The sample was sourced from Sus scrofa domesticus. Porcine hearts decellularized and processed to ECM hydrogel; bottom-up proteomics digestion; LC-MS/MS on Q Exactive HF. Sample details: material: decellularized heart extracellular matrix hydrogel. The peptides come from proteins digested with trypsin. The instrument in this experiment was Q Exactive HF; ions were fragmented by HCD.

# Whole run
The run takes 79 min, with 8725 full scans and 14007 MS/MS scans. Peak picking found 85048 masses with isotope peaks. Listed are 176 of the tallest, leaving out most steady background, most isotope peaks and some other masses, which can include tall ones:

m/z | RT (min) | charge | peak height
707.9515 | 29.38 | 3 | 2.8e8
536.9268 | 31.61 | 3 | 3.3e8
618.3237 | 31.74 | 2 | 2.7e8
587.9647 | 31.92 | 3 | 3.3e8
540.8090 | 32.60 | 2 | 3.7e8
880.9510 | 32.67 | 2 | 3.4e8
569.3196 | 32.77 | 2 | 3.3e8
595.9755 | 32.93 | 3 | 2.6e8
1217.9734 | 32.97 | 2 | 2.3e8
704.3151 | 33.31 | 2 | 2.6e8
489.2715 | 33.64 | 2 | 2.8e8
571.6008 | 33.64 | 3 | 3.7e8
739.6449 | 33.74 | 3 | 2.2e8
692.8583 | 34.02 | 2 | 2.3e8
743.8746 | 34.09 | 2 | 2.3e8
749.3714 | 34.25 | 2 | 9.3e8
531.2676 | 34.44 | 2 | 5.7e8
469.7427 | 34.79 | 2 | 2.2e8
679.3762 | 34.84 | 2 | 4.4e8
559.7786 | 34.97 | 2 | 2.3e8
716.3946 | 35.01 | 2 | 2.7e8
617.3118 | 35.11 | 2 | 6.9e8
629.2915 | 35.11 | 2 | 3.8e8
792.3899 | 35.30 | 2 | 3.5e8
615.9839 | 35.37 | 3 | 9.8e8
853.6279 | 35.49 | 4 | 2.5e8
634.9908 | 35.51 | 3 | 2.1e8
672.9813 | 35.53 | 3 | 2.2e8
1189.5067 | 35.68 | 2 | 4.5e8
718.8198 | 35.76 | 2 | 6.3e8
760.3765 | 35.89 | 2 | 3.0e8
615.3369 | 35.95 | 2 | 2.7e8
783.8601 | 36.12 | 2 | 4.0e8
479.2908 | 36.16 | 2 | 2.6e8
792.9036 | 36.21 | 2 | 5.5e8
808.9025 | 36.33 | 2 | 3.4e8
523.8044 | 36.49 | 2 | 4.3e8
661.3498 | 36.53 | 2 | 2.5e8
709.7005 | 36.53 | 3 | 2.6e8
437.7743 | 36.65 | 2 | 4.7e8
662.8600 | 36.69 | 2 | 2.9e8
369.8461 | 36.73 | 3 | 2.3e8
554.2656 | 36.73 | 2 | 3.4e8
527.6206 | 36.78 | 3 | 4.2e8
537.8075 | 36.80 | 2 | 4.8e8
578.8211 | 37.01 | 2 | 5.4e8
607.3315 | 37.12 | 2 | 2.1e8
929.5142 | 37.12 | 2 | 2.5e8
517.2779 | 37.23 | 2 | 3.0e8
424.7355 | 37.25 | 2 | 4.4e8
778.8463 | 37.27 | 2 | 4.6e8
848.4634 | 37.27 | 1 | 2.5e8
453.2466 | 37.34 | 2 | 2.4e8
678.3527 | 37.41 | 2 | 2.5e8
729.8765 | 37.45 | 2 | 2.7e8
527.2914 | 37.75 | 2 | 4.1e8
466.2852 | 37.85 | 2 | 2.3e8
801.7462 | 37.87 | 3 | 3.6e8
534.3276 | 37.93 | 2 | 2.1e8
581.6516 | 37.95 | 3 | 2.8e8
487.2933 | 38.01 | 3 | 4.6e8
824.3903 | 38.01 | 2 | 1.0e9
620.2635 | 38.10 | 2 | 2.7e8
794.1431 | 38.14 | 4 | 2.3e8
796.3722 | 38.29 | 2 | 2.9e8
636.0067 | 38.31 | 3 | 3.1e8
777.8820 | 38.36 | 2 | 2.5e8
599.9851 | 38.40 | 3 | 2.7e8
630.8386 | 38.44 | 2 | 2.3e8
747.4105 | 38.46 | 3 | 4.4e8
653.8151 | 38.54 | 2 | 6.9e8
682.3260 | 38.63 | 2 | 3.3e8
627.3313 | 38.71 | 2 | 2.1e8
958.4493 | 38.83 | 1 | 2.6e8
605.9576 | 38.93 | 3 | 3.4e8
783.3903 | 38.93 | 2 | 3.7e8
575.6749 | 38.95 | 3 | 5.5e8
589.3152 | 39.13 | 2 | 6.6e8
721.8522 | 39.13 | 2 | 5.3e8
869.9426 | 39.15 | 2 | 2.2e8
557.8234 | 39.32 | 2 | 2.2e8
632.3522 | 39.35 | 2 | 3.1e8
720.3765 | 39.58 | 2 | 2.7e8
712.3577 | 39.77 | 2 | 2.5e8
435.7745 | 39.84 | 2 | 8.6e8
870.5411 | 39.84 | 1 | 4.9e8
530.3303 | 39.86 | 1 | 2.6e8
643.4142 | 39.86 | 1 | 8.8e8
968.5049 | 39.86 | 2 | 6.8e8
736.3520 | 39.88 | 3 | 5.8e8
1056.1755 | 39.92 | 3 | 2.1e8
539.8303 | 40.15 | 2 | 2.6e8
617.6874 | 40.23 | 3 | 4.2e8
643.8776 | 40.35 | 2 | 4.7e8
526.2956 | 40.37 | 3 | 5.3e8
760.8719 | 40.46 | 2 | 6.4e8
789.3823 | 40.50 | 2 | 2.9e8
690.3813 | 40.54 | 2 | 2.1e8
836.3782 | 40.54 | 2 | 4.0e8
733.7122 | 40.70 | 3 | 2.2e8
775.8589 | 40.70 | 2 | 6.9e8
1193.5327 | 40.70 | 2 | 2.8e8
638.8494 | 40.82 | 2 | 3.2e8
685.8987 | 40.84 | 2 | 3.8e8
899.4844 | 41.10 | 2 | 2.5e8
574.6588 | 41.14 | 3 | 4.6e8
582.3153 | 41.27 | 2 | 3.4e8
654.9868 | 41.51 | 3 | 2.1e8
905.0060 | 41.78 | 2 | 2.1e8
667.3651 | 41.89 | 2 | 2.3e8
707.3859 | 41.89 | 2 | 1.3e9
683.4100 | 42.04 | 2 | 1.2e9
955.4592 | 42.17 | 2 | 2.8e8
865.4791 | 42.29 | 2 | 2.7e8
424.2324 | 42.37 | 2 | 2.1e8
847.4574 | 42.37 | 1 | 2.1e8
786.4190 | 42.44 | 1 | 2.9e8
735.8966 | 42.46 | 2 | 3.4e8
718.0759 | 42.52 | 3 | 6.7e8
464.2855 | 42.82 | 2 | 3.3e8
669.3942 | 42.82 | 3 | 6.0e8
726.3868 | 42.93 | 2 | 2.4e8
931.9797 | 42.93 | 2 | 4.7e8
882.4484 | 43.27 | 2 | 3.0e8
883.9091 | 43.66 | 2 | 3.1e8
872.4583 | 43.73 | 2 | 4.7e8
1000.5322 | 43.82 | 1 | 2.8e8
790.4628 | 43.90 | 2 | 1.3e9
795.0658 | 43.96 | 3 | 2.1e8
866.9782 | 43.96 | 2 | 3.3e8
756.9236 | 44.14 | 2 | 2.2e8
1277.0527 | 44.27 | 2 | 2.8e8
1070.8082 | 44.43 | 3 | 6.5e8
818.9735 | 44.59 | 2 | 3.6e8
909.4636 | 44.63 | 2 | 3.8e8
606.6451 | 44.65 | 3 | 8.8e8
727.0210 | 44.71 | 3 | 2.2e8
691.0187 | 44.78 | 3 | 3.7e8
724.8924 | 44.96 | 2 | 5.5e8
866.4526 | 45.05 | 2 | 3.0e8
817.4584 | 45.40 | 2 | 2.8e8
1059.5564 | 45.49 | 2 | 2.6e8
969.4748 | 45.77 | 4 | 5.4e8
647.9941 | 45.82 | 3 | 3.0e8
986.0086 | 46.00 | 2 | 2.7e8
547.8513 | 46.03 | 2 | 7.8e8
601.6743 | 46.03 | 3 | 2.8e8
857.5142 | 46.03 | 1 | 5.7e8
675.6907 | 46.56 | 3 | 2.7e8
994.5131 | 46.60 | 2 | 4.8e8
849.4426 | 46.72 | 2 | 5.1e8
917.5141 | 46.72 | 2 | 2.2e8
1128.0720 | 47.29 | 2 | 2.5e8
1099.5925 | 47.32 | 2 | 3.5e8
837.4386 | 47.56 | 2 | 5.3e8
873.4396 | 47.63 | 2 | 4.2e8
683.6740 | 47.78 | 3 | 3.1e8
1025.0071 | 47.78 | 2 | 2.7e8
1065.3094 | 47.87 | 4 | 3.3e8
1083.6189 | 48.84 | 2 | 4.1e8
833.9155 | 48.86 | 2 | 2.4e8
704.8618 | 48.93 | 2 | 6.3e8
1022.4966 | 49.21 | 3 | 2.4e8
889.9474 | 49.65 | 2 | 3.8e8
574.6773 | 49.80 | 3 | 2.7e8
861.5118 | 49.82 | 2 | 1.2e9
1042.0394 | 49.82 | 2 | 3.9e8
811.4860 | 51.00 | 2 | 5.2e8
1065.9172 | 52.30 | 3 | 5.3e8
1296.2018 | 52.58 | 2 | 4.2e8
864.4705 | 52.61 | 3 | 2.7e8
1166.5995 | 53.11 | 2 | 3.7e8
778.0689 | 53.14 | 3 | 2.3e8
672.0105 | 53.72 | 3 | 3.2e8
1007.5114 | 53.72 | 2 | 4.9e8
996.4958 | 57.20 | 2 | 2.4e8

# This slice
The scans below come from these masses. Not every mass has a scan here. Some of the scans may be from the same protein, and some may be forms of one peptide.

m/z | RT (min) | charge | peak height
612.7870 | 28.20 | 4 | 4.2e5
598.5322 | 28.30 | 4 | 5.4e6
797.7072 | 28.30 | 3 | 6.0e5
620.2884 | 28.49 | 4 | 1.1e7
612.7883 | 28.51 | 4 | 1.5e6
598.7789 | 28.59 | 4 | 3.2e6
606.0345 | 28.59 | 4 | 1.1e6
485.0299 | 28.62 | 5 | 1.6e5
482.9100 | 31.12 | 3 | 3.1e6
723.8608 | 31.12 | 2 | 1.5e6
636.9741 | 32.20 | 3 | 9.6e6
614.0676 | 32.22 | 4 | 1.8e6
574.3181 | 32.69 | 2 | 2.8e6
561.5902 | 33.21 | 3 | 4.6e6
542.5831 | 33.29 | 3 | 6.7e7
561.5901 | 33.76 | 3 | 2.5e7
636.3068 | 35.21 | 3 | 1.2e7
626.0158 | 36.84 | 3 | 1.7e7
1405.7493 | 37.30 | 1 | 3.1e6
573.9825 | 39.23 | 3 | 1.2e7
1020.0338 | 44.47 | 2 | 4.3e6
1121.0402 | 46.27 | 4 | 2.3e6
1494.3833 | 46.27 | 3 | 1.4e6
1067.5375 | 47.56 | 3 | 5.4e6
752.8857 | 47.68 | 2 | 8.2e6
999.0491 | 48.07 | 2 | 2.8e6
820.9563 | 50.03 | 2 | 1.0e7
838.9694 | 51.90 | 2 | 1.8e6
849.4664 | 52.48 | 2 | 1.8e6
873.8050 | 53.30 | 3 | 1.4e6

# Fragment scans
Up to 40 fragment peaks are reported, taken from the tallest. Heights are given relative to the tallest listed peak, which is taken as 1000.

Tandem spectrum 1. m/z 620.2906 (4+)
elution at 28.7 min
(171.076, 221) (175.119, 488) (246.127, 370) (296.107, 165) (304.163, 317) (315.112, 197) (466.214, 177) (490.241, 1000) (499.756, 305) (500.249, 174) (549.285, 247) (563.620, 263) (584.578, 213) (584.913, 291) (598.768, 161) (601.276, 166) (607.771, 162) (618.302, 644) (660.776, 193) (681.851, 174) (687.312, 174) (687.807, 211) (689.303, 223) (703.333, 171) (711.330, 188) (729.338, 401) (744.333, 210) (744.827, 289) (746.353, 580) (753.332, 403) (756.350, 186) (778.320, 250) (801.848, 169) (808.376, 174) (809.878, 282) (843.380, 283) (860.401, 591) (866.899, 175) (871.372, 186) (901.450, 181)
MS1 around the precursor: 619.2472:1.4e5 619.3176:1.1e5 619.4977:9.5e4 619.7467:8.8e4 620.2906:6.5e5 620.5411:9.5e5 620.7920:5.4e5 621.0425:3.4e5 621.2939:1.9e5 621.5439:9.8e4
Labelled peaks:
175.119,y1
304.163,y2
490.241,y3
618.302,y4
746.353,y5
860.401,y6
778.320,b6
607.771,b10++
689.303,b11++
753.332,b12++
809.878,b13++
866.899,b14++
601.276,y4-NH3
729.338,y5-NH3
843.380,y6-NH3
598.768,b10-H2O++
744.333,b12-H2O++
744.827,b12-NH3++
315.112,internal PGC[Carbamidomethyl]
Call: [Carbamidomethyl]-KPGC[Carbamidomethyl]YDNGKHYQINQQWER
Chance of being right: 65%
Other possibilities: none found
Protein: Fibronectin (FN1, A0A8D1VDG8), if the peptide is right

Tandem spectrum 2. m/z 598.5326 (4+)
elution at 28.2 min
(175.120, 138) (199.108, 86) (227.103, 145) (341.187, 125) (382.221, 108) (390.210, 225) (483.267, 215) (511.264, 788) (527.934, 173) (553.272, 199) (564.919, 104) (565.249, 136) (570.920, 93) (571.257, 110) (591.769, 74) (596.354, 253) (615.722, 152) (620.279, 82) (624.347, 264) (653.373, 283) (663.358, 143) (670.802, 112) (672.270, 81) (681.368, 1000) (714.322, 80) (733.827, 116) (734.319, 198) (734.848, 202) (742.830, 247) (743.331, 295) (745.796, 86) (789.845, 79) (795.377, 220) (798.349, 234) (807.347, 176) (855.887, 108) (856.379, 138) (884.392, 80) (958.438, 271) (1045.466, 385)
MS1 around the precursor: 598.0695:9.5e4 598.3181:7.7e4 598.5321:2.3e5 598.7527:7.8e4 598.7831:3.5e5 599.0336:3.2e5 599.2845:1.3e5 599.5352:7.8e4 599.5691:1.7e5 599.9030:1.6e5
Labelled peaks:
175.120,y1
390.210,y3
553.272,y4
795.377,y6
958.438,y7
1045.466,y8
591.769,y9++
620.279,y10++
670.802,y11++
714.322,y12++
742.830,y13++
807.347,y14++
570.920,y15+++
884.392,y16++
382.221,b4
511.264,b5
624.347,b6
681.368,b7
341.187,b7++
855.887,b17++
733.827,y13-H2O++
734.319,y13-NH3++
798.349,y14-H2O++
663.358,b7-H2O
483.267,a5
596.354,a6
653.373,a7
199.108,internal PE-CO
227.103,internal PE
571.257,y15+++ 13C
743.331,y13++ 13C
Call: RPGAELGPEGSTGHSYNQYSQR
Chance of being right: 99%
Other possibilities: none found
Protein: Fibronectin (FN1, A0A8D1VDG8)

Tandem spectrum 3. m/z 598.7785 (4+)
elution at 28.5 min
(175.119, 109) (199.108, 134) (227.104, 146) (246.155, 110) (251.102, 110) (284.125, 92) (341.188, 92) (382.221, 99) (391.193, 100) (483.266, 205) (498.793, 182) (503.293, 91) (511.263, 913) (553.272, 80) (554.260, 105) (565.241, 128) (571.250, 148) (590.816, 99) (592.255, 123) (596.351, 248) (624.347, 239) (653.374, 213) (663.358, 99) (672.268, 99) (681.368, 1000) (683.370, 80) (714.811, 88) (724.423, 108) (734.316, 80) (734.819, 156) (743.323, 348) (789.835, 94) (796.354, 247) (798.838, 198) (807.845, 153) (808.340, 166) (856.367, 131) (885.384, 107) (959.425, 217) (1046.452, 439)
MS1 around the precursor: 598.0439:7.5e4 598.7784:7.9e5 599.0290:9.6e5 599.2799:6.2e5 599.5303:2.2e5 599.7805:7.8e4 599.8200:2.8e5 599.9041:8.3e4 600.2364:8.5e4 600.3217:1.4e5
Relative to scan 2, this peptide measures about 0.98 Da heavier. The peaks in common include scan 2's b4, b5, b6, b7, b7++ and y1. Shifted by that mass: scan 2's y3 to 391.193, y4 to 554.260, y6 to 796.354, y7 to 959.425, y8 to 1046.452.
Labelled peaks:
175.119,y1
391.193,y3
554.260,y4
796.354,y6
959.425,y7
1046.452,y8
592.255,y9++
714.811,y12++
743.323,y13++
807.845,y14++
856.367,y15++
571.250,y15+++
382.221,b4
511.263,b5
624.347,b6
681.368,b7
341.188,b7++
734.316,y13-H2O++
798.838,y14-H2O++
663.358,b7-H2O
483.266,a5
596.351,a6
653.374,a7
199.108,internal PE-CO
227.104,internal PE
251.102,internal SY
284.125,internal GPE
808.340,y14++ 13C
Call: RPGAELGPEGSTGHSYNQYSQ[Deamidated]R
Chance of being right: 80%
Other possibilities: RPGAELGPEGSTGHSYN[Deamidated]QYSQR 10%; RPGAELGPEGSTGHSYNQ[Deamidated]YSQR 5%
The site of the modification is ambiguous.
Protein: Fibronectin (FN1, A0A8D1VDG8)

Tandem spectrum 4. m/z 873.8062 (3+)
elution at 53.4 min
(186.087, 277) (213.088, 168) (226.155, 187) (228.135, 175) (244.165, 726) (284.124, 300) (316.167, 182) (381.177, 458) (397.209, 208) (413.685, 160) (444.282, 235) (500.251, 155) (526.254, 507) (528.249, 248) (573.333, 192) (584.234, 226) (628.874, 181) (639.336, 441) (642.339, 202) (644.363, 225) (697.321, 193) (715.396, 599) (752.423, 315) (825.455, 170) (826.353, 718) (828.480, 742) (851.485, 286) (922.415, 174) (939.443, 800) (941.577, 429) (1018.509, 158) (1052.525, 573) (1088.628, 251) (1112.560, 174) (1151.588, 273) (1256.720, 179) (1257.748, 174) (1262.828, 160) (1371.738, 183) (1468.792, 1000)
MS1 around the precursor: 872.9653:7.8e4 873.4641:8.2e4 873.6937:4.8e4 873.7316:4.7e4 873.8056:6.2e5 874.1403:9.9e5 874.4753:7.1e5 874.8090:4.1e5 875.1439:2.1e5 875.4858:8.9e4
Labelled peaks: nothing assigned
Call: none found

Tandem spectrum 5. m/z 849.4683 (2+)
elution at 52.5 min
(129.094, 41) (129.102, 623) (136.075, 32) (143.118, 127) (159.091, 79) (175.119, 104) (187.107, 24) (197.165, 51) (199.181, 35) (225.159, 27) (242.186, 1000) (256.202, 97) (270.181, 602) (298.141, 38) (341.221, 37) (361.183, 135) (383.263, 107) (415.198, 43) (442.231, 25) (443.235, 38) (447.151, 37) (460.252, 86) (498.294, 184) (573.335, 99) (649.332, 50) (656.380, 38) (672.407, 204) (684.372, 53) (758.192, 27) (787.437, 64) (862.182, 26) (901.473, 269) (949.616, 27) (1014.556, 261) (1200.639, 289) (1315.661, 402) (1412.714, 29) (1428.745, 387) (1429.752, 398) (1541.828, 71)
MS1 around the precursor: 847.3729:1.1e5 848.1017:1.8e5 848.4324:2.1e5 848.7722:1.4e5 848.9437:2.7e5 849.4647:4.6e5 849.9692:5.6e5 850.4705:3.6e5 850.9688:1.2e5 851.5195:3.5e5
Labelled peaks:
175.119,y1
361.183,y3
460.252,y4
573.335,y5
672.407,y6
787.437,y7
901.473,y8
1014.556,y9
1200.639,y10
1315.661,y11
1428.745,y12
1541.828,y13
270.181,b2
383.263,b3
498.294,b4
684.372,b5
442.231,y8-H2O++
649.332,y11-H2O++
129.102,a1
242.186,a2
656.380,a5
415.198,internal IDW
159.091,immonium W
1429.752,y12 13C
Call: [Carbamidomethyl]-VLIDWINDVLVGER
Chance of being right: 85%
Other possibilities: none found
Protein: Parvin alpha (A0A4X1TNL1)

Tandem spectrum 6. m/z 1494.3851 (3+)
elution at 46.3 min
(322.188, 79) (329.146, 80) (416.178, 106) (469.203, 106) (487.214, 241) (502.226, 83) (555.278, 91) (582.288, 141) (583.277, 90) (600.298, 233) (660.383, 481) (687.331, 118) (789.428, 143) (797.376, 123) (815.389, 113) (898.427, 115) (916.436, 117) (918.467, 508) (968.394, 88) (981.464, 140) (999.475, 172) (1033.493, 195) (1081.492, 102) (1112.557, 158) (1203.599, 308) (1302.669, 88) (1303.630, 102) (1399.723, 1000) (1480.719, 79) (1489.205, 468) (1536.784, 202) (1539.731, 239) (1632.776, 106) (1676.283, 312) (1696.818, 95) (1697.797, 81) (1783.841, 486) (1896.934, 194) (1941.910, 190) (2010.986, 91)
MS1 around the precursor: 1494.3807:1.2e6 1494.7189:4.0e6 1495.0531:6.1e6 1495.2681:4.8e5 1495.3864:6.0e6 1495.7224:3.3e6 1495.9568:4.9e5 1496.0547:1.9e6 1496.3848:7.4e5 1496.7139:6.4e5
Labelled peaks:
322.188,y2
660.383,y5
789.428,y6
918.467,y7
1033.493,y8
1203.599,y10
1302.669,y11
1399.723,y12
1536.784,y13
1696.818,y14
1783.841,y15
1896.934,y16
1489.205,y25++
1539.731,y26++
1632.776,y27++
1676.283,y28++
416.178,b4
487.214,b5
600.298,b6
687.331,b7
815.389,b8
916.436,b9
469.203,b5-H2O
582.288,b6-H2O
583.277,b6-NH3
797.376,b8-H2O
898.427,b9-H2O
999.475,b10-H2O
1112.557,b11-H2O
329.146,internal QEA
502.226,internal PFQE
Call: TGQEALSQTTISWTPFQESSEYIISC[Carbamidomethyl]HPVGIDEEPLQFR
Chance of being right: 99%
Other possibilities: none found
Protein: Fibronectin (FN1, A0A8D1VDG8)

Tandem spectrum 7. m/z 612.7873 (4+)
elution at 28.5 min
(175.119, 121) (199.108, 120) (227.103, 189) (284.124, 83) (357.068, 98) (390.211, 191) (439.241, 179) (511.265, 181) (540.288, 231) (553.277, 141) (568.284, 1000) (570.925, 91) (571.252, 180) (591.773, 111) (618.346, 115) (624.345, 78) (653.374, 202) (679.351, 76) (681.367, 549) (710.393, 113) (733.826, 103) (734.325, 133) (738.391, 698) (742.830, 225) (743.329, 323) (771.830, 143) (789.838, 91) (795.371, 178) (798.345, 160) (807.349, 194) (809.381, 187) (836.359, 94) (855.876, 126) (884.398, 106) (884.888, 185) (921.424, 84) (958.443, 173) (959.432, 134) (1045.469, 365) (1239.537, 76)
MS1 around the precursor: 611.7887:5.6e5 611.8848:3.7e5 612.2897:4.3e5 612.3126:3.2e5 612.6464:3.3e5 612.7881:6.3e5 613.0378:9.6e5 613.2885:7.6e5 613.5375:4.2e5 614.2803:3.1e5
Compared with scan 2, this peptide measures about 57.02 Da heavier. Shared peaks include that scan's y4, y6, y7, y8, y9++, y13++, y14++ and y15+++. Moved by the same mass, divided by the ion's charge: that scan's b4 to 439.241, b5 to 568.284, b6 to 681.367, b7 to 738.391, b17++ to 884.398.
Labelled peaks:
175.119,y1
390.211,y3
553.277,y4
795.371,y6
958.443,y7
1045.469,y8
591.773,y9++
1239.537,y10
742.830,y13++
807.349,y14++
855.876,y15++
570.925,y15+++
439.241,b4
568.284,b5
681.367,b6
738.391,b7
511.265,b10++
884.398,b17++
733.826,y13-H2O++
734.325,y13-NH3++
798.345,y14-H2O++
540.288,a5
653.374,a6
710.393,a7
199.108,internal PE-CO
227.103,internal PE
284.124,internal GPE
743.329,y13++ 13C
Call: [Carbamidomethyl]-RPGAELGPEGSTGHSYNQYSQR
Chance of being right: 65%
Other possibilities: none found
Protein: Fibronectin (FN1, A0A8D1VDG8), if the peptide is right

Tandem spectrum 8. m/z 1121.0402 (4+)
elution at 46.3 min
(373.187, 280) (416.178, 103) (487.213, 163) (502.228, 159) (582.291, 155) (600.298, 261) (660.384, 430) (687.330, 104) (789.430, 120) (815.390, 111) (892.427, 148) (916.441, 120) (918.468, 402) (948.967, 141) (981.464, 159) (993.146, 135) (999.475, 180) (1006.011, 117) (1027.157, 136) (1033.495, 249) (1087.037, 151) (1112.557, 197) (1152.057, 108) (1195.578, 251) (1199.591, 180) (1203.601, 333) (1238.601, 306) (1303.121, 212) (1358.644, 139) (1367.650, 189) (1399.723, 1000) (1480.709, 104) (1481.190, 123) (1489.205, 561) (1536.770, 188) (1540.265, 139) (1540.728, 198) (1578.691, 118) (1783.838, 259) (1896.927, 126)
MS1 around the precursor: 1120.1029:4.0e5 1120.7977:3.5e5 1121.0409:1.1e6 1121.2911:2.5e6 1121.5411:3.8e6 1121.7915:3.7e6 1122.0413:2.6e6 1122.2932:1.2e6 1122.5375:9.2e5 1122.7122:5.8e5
Same neutral mass as scan 6, at another charge and at about the same time. Recurring here: scan 6's y7, y8, y10, y12, y13, y15, y16 and y25++.
Labelled peaks:
660.384,y5
789.430,y6
918.468,y7
1033.495,y8
1203.601,y10
1399.723,y12
1536.770,y13
1783.838,y15
892.427,y15++
1896.927,y16
948.967,y16++
1087.037,y18++
1238.601,y21++
1303.121,y22++
1489.205,y25++
993.146,y25+++
416.178,b4
487.213,b5
600.298,b6
687.330,b7
815.390,b8
916.441,b9
1358.644,y23-NH3++
582.291,b6-H2O
999.475,b10-H2O
1112.557,b11-H2O
1199.591,b12-H2O
373.187,internal PFQ
502.228,internal PFQE
Call: TGQEALSQTTISWTPFQESSEYIISC[Carbamidomethyl]HPVGIDEEPLQFR
Chance of being right: 99%
Other possibilities: none found
Protein: Fibronectin (FN1, A0A8D1VDG8)

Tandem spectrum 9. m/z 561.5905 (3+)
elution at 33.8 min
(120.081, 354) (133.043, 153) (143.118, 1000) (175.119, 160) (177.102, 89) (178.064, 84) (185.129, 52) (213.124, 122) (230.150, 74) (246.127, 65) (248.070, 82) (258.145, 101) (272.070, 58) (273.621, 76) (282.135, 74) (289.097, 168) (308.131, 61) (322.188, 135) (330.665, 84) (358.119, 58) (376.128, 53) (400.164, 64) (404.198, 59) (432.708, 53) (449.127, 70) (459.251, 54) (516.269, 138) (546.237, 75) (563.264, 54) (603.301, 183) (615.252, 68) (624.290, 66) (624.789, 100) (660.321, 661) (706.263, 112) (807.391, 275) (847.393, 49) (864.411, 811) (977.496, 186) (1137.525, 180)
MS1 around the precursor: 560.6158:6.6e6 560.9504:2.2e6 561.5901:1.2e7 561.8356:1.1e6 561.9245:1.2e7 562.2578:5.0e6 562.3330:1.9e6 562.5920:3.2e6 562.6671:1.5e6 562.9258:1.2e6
Labelled peaks:
175.119,y1
322.188,y2
459.251,y3
516.269,y4
603.301,y5
660.321,y6
330.665,y6++
807.391,y7
404.198,y7++
864.411,y8
432.708,y8++
977.496,y9
1137.525,y10
258.145,b2
546.237,b4
706.263,b5
847.393,y8-NH3
624.290,y11-H2O++
624.789,y11-NH3++
400.164,b3-H2O
143.118,a1
230.150,a2
248.070,internal SC[Carbamidomethyl]
289.097,internal C[Carbamidomethyl]Q
358.119,internal SC[Carbamidomethyl]Q-H2O
376.128,internal SC[Carbamidomethyl]Q
449.127,internal C[Carbamidomethyl]QC[Carbamidomethyl]
120.081,immonium F
133.043,immonium C(cam)
Call: [Carbamidomethyl]-LSC[Carbamidomethyl]QC[Carbamidomethyl]LGFGSGHFR
Chance of being right: 75%
Other possibilities: none found
Protein: Fibronectin (FN1, A0A8D1VDG8), if the peptide is right

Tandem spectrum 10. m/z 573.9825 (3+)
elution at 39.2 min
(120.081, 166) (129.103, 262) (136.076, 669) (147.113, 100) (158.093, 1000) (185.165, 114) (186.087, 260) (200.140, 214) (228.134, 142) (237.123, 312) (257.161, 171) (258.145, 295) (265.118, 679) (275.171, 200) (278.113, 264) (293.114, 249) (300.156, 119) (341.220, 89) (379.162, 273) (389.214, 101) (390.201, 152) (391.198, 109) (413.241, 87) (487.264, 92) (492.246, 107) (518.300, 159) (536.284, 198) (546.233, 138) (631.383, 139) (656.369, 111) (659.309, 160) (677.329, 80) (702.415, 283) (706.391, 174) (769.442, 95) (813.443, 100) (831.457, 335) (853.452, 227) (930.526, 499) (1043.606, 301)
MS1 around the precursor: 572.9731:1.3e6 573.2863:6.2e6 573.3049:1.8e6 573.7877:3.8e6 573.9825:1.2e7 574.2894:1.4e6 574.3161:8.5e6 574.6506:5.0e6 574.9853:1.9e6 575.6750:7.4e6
Labelled peaks:
147.113,y1
275.171,y2
390.201,y3
518.300,y4
631.383,y5
702.415,y6
831.457,y7
930.526,y8
1043.606,y9
186.087,b2
677.329,b6
129.103,y1-H2O
257.161,y2-H2O
258.145,y2-NH3
813.443,y7-H2O
546.233,b5-H2O
659.309,b6-H2O
158.093,a2
200.140,internal NI-CO
228.134,internal NI
237.123,internal TY-CO
265.118,internal TY
278.113,internal YN
300.156,internal VEA
341.220,internal NII
379.162,internal TYN
391.198,internal YNI
413.241,internal IVEA
492.246,internal TYNI
136.076,immonium Y
Call: [Carbamidomethyl]-GATYNIIVEALKDQK
Chance of being right: 70%
Other possibilities: none found
Protein: Fibronectin (FN1, A0A8D1VDG8), if the peptide is right

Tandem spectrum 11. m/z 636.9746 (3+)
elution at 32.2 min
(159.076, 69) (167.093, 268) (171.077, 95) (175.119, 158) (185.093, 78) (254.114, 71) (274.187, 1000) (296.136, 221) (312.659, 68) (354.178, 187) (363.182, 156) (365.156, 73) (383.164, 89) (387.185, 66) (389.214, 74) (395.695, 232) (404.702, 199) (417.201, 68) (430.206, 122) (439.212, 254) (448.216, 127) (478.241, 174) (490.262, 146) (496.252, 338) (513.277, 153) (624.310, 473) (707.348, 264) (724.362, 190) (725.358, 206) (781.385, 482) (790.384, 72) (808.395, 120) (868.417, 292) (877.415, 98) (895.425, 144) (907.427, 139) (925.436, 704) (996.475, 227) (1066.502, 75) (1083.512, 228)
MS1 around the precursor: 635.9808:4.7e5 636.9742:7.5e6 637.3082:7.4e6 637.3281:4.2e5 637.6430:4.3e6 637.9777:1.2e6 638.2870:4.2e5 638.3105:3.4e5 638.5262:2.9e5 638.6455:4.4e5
Labelled peaks:
175.119,y1
274.187,y2
389.214,y3
490.262,y4
724.362,y6
781.385,y7
868.417,y8
925.436,y9
996.475,y10
1083.512,y11
296.136,b2
383.164,b3
496.252,b4
624.310,b5
312.659,b5++
725.358,b6
363.182,b6++
907.427,y9-H2O
365.156,b3-H2O
478.241,b4-H2O
354.178,b6-H2O++
808.395,b7-H2O
404.702,b7-H2O++
895.425,b8-H2O
448.216,b8-H2O++
167.093,a1
159.076,internal SA
Call: [Carbamidomethyl]-HTSLQTTSAGSGSFTDVR
Chance of being right: 65%
Other possibilities: H[Carbamidomethyl]TSLQTTSAGSGSFTDVR 10%
The site of the modification is ambiguous.
Protein: Fibronectin (FN1, A0A8D1VDG8), if the peptide is right

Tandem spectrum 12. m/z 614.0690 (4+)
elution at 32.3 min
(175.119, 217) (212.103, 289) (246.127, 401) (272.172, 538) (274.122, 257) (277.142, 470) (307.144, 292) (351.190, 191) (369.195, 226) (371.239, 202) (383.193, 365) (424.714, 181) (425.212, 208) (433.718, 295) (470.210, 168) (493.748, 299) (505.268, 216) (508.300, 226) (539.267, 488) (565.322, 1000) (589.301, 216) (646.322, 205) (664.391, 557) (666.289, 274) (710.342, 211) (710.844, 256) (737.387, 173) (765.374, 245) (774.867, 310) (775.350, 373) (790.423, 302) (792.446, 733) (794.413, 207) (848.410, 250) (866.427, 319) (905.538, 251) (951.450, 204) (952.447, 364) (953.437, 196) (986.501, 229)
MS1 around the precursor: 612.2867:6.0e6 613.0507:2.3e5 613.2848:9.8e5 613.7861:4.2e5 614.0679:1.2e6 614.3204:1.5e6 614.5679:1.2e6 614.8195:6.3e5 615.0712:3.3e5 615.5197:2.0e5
Labelled peaks:
175.119,y1
272.172,y2
371.239,y3
508.300,y4
565.322,y5
664.391,y6
792.446,y7
905.538,y8
794.413,y14++
351.190,b2
505.268,b4
765.374,b6
383.193,b6++
866.427,b7
433.718,b7++
539.267,b9++
710.342,b12++
774.867,b13++
737.387,y13-NH3++
848.410,b7-H2O
424.714,b7-H2O++
212.103,internal PN
425.212,internal PNVN
710.844,b12++ 13C
Call: H[Carbamidomethyl]RPGPYTPNVNEEIQVGHVPR
Chance of being right: 40%
Other possibilities: [Carbamidomethyl]-HRPGPYTPNVNEEIQVGHVPR 30%
The site of the modification is ambiguous.
Protein: Fibronectin (FN1, A0A8D1VDG8), if the peptide is right

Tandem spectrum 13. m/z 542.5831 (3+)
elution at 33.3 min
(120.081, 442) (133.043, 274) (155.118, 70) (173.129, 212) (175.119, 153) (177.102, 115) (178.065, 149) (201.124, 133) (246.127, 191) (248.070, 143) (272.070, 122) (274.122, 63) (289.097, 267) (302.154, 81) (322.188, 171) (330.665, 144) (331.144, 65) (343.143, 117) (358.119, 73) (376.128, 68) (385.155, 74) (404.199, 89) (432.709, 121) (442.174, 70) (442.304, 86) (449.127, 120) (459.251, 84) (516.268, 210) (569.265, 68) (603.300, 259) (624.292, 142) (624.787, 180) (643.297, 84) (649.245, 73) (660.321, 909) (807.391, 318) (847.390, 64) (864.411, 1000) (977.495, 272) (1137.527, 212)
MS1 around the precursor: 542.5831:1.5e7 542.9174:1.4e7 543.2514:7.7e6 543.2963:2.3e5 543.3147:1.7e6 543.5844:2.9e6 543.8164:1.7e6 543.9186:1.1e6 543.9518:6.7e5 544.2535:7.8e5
Labelled peaks:
175.119,y1
322.188,y2
459.251,y3
516.268,y4
603.300,y5
302.154,y5++
660.321,y6
330.665,y6++
807.391,y7
404.199,y7++
864.411,y8
432.709,y8++
977.495,y9
1137.527,y10
569.265,y10++
201.124,b2
649.245,b5
643.297,y6-NH3
847.390,y8-NH3
624.292,y11-H2O++
624.787,y11-NH3++
343.143,b3-H2O
173.129,a2
246.127,internal C[Carbamidomethyl]L-CO
248.070,internal SC[Carbamidomethyl]
274.122,internal C[Carbamidomethyl]L
289.097,internal C[Carbamidomethyl]Q
331.144,internal C[Carbamidomethyl]LG
358.119,internal SC[Carbamidomethyl]Q-H2O
376.128,internal SC[Carbamidomethyl]Q
449.127,internal C[Carbamidomethyl]QC[Carbamidomethyl]
120.081,immonium F
133.043,immonium C(cam)
Call: LSC[Carbamidomethyl]QC[Carbamidomethyl]LGFGSGHFR
Chance of being right: 99%
Other possibilities: none found
Protein: Fibronectin (FN1, A0A8D1VDG8)

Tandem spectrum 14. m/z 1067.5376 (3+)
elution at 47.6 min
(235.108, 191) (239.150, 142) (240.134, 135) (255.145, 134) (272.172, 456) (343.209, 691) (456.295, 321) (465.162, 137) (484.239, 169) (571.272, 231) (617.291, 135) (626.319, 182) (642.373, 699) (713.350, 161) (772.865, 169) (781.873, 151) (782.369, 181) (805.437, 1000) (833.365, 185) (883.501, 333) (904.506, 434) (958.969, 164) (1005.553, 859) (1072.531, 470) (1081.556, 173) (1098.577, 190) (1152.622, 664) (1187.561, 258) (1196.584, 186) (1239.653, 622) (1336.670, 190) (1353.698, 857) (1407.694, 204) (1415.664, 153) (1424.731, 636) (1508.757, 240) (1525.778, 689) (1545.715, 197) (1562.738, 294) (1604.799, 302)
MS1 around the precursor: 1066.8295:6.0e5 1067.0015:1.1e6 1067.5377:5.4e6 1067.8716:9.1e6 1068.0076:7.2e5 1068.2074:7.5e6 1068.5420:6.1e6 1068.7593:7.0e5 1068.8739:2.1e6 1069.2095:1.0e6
Labelled peaks:
272.172,y2
343.209,y3
456.295,y4
642.373,y5
805.437,y6
904.506,y7
1005.553,y8
1152.622,y9
1239.653,y10
1353.698,y11
1424.731,y12
1525.778,y13
1098.577,b11
1562.738,b15
781.873,b15++
255.145,y2-NH3
1336.670,y11-NH3
1508.757,y13-NH3
239.150,b2-H2O
240.134,b2-NH3
626.319,b6-NH3
713.350,b7-NH3
1081.556,b11-NH3
1196.584,b12-NH3
1545.715,b15-NH3
772.865,b15-H2O++
235.108,internal FS
465.162,internal DFSD
484.239,internal PTGID
782.369,b15++ 13C
Call: QKTGLDSPTGIDFSDITANSFTVYWIAPR
Chance of being right: 99%
Other possibilities: none found
Protein: Fibronectin (FN1, A0A8D1VDG8)

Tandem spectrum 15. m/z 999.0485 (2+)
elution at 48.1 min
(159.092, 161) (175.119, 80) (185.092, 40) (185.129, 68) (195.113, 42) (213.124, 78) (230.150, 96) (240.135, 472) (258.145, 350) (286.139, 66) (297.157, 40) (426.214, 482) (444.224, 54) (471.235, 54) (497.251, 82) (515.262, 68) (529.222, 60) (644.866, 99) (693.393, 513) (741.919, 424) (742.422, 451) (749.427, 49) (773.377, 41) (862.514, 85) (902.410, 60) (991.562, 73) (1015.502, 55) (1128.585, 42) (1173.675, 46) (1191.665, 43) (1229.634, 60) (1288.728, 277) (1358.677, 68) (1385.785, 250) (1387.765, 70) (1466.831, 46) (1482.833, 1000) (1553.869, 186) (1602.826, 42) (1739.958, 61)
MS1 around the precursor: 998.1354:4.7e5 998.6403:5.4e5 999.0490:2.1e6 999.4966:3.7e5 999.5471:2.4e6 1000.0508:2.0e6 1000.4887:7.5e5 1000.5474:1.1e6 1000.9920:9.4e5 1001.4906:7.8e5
Labelled peaks:
175.119,y1
749.427,y6
862.514,y7
991.562,y8
1191.665,y10
1288.728,y11
644.866,y11++
1385.785,y12
693.393,y12++
1482.833,y13
741.919,y13++
1553.869,y14
1739.958,y15
258.145,b2
444.224,b3
515.262,b4
240.135,b2-H2O
426.214,b3-H2O
497.251,b4-H2O
230.150,a2
185.092,internal PS
195.113,internal PP
159.092,immonium W
742.422,y13++ 13C
Call: [Carbamidomethyl]-VTWAPPPSIELTNFLVR
Chance of being right: 60%
Other possibilities: none found
Protein: Fibronectin (FN1, A0A8D1VDG8), if the peptide is right

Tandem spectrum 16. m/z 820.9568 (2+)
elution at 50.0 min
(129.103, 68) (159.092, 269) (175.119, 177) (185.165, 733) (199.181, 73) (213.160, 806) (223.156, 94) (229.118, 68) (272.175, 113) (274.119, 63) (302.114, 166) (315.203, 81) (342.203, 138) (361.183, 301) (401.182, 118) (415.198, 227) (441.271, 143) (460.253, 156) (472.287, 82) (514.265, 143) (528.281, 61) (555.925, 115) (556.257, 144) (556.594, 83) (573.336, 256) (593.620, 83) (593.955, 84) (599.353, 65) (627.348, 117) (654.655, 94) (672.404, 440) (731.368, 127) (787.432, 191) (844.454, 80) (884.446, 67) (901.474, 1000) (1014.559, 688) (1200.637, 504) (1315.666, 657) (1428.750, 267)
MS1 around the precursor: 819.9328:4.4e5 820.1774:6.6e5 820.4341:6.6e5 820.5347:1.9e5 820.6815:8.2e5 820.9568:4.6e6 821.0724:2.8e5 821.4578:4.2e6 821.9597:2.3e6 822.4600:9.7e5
Against scan 5, this peptide measures about 57.02 Da lighter. The peaks in common include that scan's y5, y6, y7, y8, y9, y10, y11 and y12. Shifted by that mass: that scan's b2 to 213.160, b4 to 441.271, b5 to 627.348.
Labelled peaks:
175.119,y1
361.183,y3
460.253,y4
573.336,y5
672.404,y6
787.432,y7
901.474,y8
1014.559,y9
1200.637,y10
1315.666,y11
1428.750,y12
213.160,b2
441.271,b4
627.348,b5
884.446,y8-NH3
185.165,a2
599.353,a5
229.118,internal ID
274.119,internal DW-CO
302.114,internal DW
342.203,internal LID
415.198,internal IDW
528.281,internal LIDW
159.092,immonium W
Call: VLIDWINDVLVGER
Chance of being right: 99%
Other possibilities: none found
Protein: Parvin alpha (A0A4X1TNL1)

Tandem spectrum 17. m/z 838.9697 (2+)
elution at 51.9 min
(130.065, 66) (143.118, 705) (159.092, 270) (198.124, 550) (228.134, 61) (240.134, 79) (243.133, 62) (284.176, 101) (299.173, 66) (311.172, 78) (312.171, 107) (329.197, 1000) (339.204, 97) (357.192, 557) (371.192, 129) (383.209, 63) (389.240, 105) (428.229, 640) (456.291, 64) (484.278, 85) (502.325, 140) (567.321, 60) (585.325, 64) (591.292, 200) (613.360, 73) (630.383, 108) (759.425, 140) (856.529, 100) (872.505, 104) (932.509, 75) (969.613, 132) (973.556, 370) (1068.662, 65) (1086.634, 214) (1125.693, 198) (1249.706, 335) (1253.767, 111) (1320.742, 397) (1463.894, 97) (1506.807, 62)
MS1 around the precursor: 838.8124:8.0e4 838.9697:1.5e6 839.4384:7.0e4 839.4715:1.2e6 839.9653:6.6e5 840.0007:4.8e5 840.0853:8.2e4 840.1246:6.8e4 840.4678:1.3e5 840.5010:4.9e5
Labelled peaks:
389.240,y3
502.325,y4
630.383,y5
759.425,y6
872.505,y7
973.556,y8
1086.634,y9
1249.706,y10
1320.742,y11
1506.807,y12
357.192,b2
428.229,b3
591.292,b4
613.360,y5-NH3
143.118,a1
329.197,a2
243.133,internal IE
371.192,internal IEQ
484.278,internal IEQL
159.092,immonium W
Call: [Carbamidomethyl]-LWAYLTIEQLLEK
Chance of being right: 85%
Other possibilities: none found
Protein: Inter-alpha-trypsin inhibitor heavy chain H3 (ITIH3, A0A8D1VC03)

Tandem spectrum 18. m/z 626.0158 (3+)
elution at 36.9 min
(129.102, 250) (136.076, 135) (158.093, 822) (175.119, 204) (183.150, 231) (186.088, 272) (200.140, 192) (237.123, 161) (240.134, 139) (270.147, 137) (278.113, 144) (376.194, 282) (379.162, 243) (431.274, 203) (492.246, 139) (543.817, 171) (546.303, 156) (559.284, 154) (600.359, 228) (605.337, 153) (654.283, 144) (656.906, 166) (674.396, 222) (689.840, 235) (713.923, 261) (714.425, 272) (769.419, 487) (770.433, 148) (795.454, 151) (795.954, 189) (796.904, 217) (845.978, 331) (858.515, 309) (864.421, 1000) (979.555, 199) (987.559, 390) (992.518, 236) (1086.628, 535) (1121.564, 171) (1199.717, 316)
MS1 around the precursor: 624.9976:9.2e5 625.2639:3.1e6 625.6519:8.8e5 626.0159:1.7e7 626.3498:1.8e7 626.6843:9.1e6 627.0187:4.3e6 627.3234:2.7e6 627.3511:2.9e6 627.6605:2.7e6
Labelled peaks:
175.119,y1
431.274,y3
546.303,y4
674.396,y5
858.515,y7
987.559,y8
1086.628,y9
543.817,y9++
1199.717,y10
600.359,y10++
656.906,y11++
713.923,y12++
795.454,y13++
845.978,y14++
186.088,b2
158.093,a2
278.113,internal YN
379.162,internal TYN
492.246,internal TYNI
136.076,immonium Y
714.425,y12++ 13C
795.954,y13++ 13C
Call: [Carbamidomethyl]-GATYNIIVEALKDQKR
Chance of being right: 65%
Other possibilities: none found
Protein: Fibronectin (FN1, A0A8D1VDG8), if the peptide is right

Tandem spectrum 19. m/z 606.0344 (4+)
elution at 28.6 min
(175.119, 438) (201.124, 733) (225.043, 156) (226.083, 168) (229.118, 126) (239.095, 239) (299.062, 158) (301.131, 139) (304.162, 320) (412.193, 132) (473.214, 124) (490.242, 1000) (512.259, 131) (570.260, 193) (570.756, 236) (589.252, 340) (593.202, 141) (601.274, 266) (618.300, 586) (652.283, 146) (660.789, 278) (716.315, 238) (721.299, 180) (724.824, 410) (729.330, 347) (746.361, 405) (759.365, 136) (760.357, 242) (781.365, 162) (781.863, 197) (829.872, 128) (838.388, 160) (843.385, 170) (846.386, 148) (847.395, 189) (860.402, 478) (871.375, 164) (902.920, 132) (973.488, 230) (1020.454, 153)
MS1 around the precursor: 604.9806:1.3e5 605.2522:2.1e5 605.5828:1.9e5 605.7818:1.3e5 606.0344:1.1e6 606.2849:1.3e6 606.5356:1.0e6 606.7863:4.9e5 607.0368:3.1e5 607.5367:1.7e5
Labelled peaks:
175.119,y1
304.162,y2
490.242,y3
618.300,y4
746.361,y5
860.402,y6
973.488,y7
721.299,b6
1020.454,b9
660.789,b11++
724.824,b12++
781.365,b13++
838.388,b14++
473.214,y3-NH3
601.274,y4-NH3
729.330,y5-NH3
570.260,b10-H2O++
652.283,b11-NH3++
716.315,b12-NH3++
829.872,b14-NH3++
301.131,internal HY
593.202,internal PGC[Carbamidomethyl]YD
781.863,b13++ 13C
Call: KPGC[Carbamidomethyl]YDNGKHYQINQQWER
Chance of being right: 99%
Other possibilities: none found
Protein: Fibronectin (FN1, A0A8D1VDG8)

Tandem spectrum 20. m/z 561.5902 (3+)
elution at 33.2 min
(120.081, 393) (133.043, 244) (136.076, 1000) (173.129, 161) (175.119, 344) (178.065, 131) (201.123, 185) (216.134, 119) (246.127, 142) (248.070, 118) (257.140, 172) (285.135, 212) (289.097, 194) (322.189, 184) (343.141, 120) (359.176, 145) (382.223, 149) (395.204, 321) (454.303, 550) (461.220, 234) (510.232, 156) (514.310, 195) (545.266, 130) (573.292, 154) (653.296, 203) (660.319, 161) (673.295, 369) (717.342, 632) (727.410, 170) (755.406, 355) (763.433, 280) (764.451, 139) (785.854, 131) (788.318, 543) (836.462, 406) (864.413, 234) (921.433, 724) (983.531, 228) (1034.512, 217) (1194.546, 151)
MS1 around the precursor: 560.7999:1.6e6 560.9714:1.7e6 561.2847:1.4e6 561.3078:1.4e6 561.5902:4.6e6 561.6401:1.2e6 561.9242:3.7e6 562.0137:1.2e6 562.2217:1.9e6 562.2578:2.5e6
Relative to scan 13, this peptide measures about 57.02 Da heavier. The peaks in common include scan 13's b2, y1 and y2. Shifted by that mass, divided by the ion's charge: scan 13's y4 to 573.292, y5 to 660.319, y6 to 717.342, y6++ to 359.176, y7 to 864.413.
Labelled peaks:
175.119,y1
322.189,y2
573.292,y4
660.319,y5
717.342,y6
359.176,y6++
864.413,y7
921.433,y8
461.220,y8++
1034.512,y9
1194.546,y10
201.123,b2
653.296,y11-NH3++
343.141,b3-H2O
173.129,a2
120.081,immonium F
133.043,immonium C(cam)
Call: LSC[Carbamidomethyl]QC[Carbamidomethyl]LGFGSGH[Carbamidomethyl]FR
Chance of being right: 75%
Other possibilities: none found
Protein: Fibronectin (FN1, A0A8D1VDG8), if the peptide is right

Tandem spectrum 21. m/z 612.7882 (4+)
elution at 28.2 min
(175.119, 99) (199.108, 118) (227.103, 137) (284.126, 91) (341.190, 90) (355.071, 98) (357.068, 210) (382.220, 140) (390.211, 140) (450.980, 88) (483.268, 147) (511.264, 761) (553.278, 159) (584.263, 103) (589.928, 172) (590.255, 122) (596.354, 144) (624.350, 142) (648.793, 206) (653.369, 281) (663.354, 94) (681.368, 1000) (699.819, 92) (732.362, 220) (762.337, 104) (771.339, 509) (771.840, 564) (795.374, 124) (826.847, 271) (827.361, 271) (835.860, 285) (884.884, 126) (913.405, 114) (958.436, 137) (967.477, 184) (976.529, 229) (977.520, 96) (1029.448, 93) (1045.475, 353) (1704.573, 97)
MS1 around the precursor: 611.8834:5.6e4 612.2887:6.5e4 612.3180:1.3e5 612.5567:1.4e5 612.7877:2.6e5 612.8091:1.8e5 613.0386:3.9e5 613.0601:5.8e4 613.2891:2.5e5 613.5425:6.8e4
Compared with scan 2, the neutral mass is about 57.02 Da heavier. Shared peaks include that scan's b7, b7++, y1, y3, y4, y6, y7 and y8. Shifted by that mass, divided by the ion's charge: scan 2's y10++ to 648.793, y13++ to 771.339, y14++ to 835.860.
Labelled peaks:
175.119,y1
390.211,y3
553.278,y4
795.374,y6
958.436,y7
1045.475,y8
648.793,y10++
771.339,y13++
835.860,y14++
382.220,b4
511.264,b5
624.350,b6
681.368,b7
341.190,b7++
589.928,b17+++
762.337,y13-H2O++
826.847,y14-H2O++
827.361,y14-NH3++
663.354,b7-H2O
483.268,a5
596.354,a6
199.108,internal PE-CO
227.103,internal PE
284.126,internal GPE
771.840,y13++ 13C
Call: RPGAELGPEGSTGH[Carbamidomethyl]SYNQYSQR
Chance of being right: 75%
Other possibilities: none found
Protein: Fibronectin (FN1, A0A8D1VDG8), if the peptide is right

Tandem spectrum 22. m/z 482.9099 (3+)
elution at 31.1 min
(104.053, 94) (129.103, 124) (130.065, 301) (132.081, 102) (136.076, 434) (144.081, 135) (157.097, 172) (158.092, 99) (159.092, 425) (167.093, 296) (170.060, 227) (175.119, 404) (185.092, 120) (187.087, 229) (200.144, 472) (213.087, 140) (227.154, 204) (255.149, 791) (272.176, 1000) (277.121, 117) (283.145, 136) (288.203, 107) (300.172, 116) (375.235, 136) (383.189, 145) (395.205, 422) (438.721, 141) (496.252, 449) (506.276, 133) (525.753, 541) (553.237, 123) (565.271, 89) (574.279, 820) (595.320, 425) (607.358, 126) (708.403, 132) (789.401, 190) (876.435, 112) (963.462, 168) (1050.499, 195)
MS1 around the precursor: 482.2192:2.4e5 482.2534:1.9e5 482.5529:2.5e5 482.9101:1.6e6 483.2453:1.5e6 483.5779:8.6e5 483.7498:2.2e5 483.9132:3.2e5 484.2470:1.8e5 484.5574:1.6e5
Labelled peaks:
175.119,y1
395.205,y3
496.252,y4
595.320,y5
789.401,y6
876.435,y7
438.721,y7++
963.462,y8
1050.499,y9
525.753,y9++
574.279,y10++
383.189,y10+++
300.172,b2
158.092,y1-NH3
565.271,y10-H2O++
272.176,a2
157.097,internal PS-CO
185.092,internal PS
553.237,internal PSSSH[Carbamidomethyl]
136.076,immonium Y
159.092,immonium W
Call: WLPSSSH[Carbamidomethyl]VTGYR
Chance of being right: 90%
Other possibilities: none found
Protein: Fibronectin (FN1, A0A8D1VDG8)

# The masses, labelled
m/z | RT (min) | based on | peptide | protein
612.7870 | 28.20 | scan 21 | RPGAELGPEGSTGH[Carbamidomethyl]SYNQYSQR (uncertain) | FN1, if the peptide is right
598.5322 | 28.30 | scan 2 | RPGAELGPEGSTGHSYNQYSQR | FN1
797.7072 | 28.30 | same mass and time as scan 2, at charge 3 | RPGAELGPEGSTGHSYNQYSQR | FN1
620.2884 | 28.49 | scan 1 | [Carbamidomethyl]-KPGC[Carbamidomethyl]YDNGKHYQINQQWER (uncertain) | FN1, if the peptide is right
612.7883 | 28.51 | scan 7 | [Carbamidomethyl]-RPGAELGPEGSTGHSYNQYSQR (uncertain) | FN1, if the peptide is right
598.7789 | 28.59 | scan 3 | RPGAELGPEGSTGHSYNQYSQ[Deamidated]R (site uncertain) | FN1
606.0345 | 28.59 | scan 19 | KPGC[Carbamidomethyl]YDNGKHYQINQQWER | FN1
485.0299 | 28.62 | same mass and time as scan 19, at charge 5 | KPGC[Carbamidomethyl]YDNGKHYQINQQWER | FN1
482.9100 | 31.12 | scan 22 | WLPSSSH[Carbamidomethyl]VTGYR | FN1
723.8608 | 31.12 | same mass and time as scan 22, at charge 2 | WLPSSSH[Carbamidomethyl]VTGYR | FN1
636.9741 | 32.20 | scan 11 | [Carbamidomethyl]-HTSLQTTSAGSGSFTDVR (uncertain) | FN1, if the peptide is right
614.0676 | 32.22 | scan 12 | H[Carbamidomethyl]RPGPYTPNVNEEIQVGHVPR (only a guess) | FN1, if the peptide is right
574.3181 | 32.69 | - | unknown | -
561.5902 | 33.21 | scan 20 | LSC[Carbamidomethyl]QC[Carbamidomethyl]LGFGSGH[Carbamidomethyl]FR (uncertain) | FN1, if the peptide is right
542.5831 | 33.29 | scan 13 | LSC[Carbamidomethyl]QC[Carbamidomethyl]LGFGSGHFR | FN1
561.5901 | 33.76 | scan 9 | [Carbamidomethyl]-LSC[Carbamidomethyl]QC[Carbamidomethyl]LGFGSGHFR (uncertain) | FN1, if the peptide is right
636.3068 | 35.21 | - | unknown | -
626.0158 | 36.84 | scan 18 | [Carbamidomethyl]-GATYNIIVEALKDQKR (uncertain) | FN1, if the peptide is right
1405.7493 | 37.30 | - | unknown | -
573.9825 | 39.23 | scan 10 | [Carbamidomethyl]-GATYNIIVEALKDQK (uncertain) | FN1, if the peptide is right
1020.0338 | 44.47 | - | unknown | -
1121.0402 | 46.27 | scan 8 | TGQEALSQTTISWTPFQESSEYIISC[Carbamidomethyl]HPVGIDEEPLQFR | FN1
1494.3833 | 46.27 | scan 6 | TGQEALSQTTISWTPFQESSEYIISC[Carbamidomethyl]HPVGIDEEPLQFR | FN1
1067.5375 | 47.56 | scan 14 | QKTGLDSPTGIDFSDITANSFTVYWIAPR | FN1
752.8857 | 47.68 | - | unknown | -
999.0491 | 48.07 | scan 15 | [Carbamidomethyl]-VTWAPPPSIELTNFLVR (uncertain) | FN1, if the peptide is right
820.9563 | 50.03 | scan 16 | VLIDWINDVLVGER | Parvin alpha (A0A4X1TNL1)
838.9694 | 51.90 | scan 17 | [Carbamidomethyl]-LWAYLTIEQLLEK | ITIH3
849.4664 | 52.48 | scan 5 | [Carbamidomethyl]-VLIDWINDVLVGER | Parvin alpha (A0A4X1TNL1)
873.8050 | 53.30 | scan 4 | unknown | -

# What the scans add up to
- Scans 2, 3, 6, 8, 13, 14, 19 and 22: 6 peptides of Fibronectin (FN1, A0A8D1VDG8). These scans cover residues 49-67, 1446-1474, 1654-1665, 2203-2241, 2323-2336 and 2427-2448 of its 2478 residues. Scans 1, 7, 9, 10, 11, 12, 15, 18, 20 and 21 may belong here too.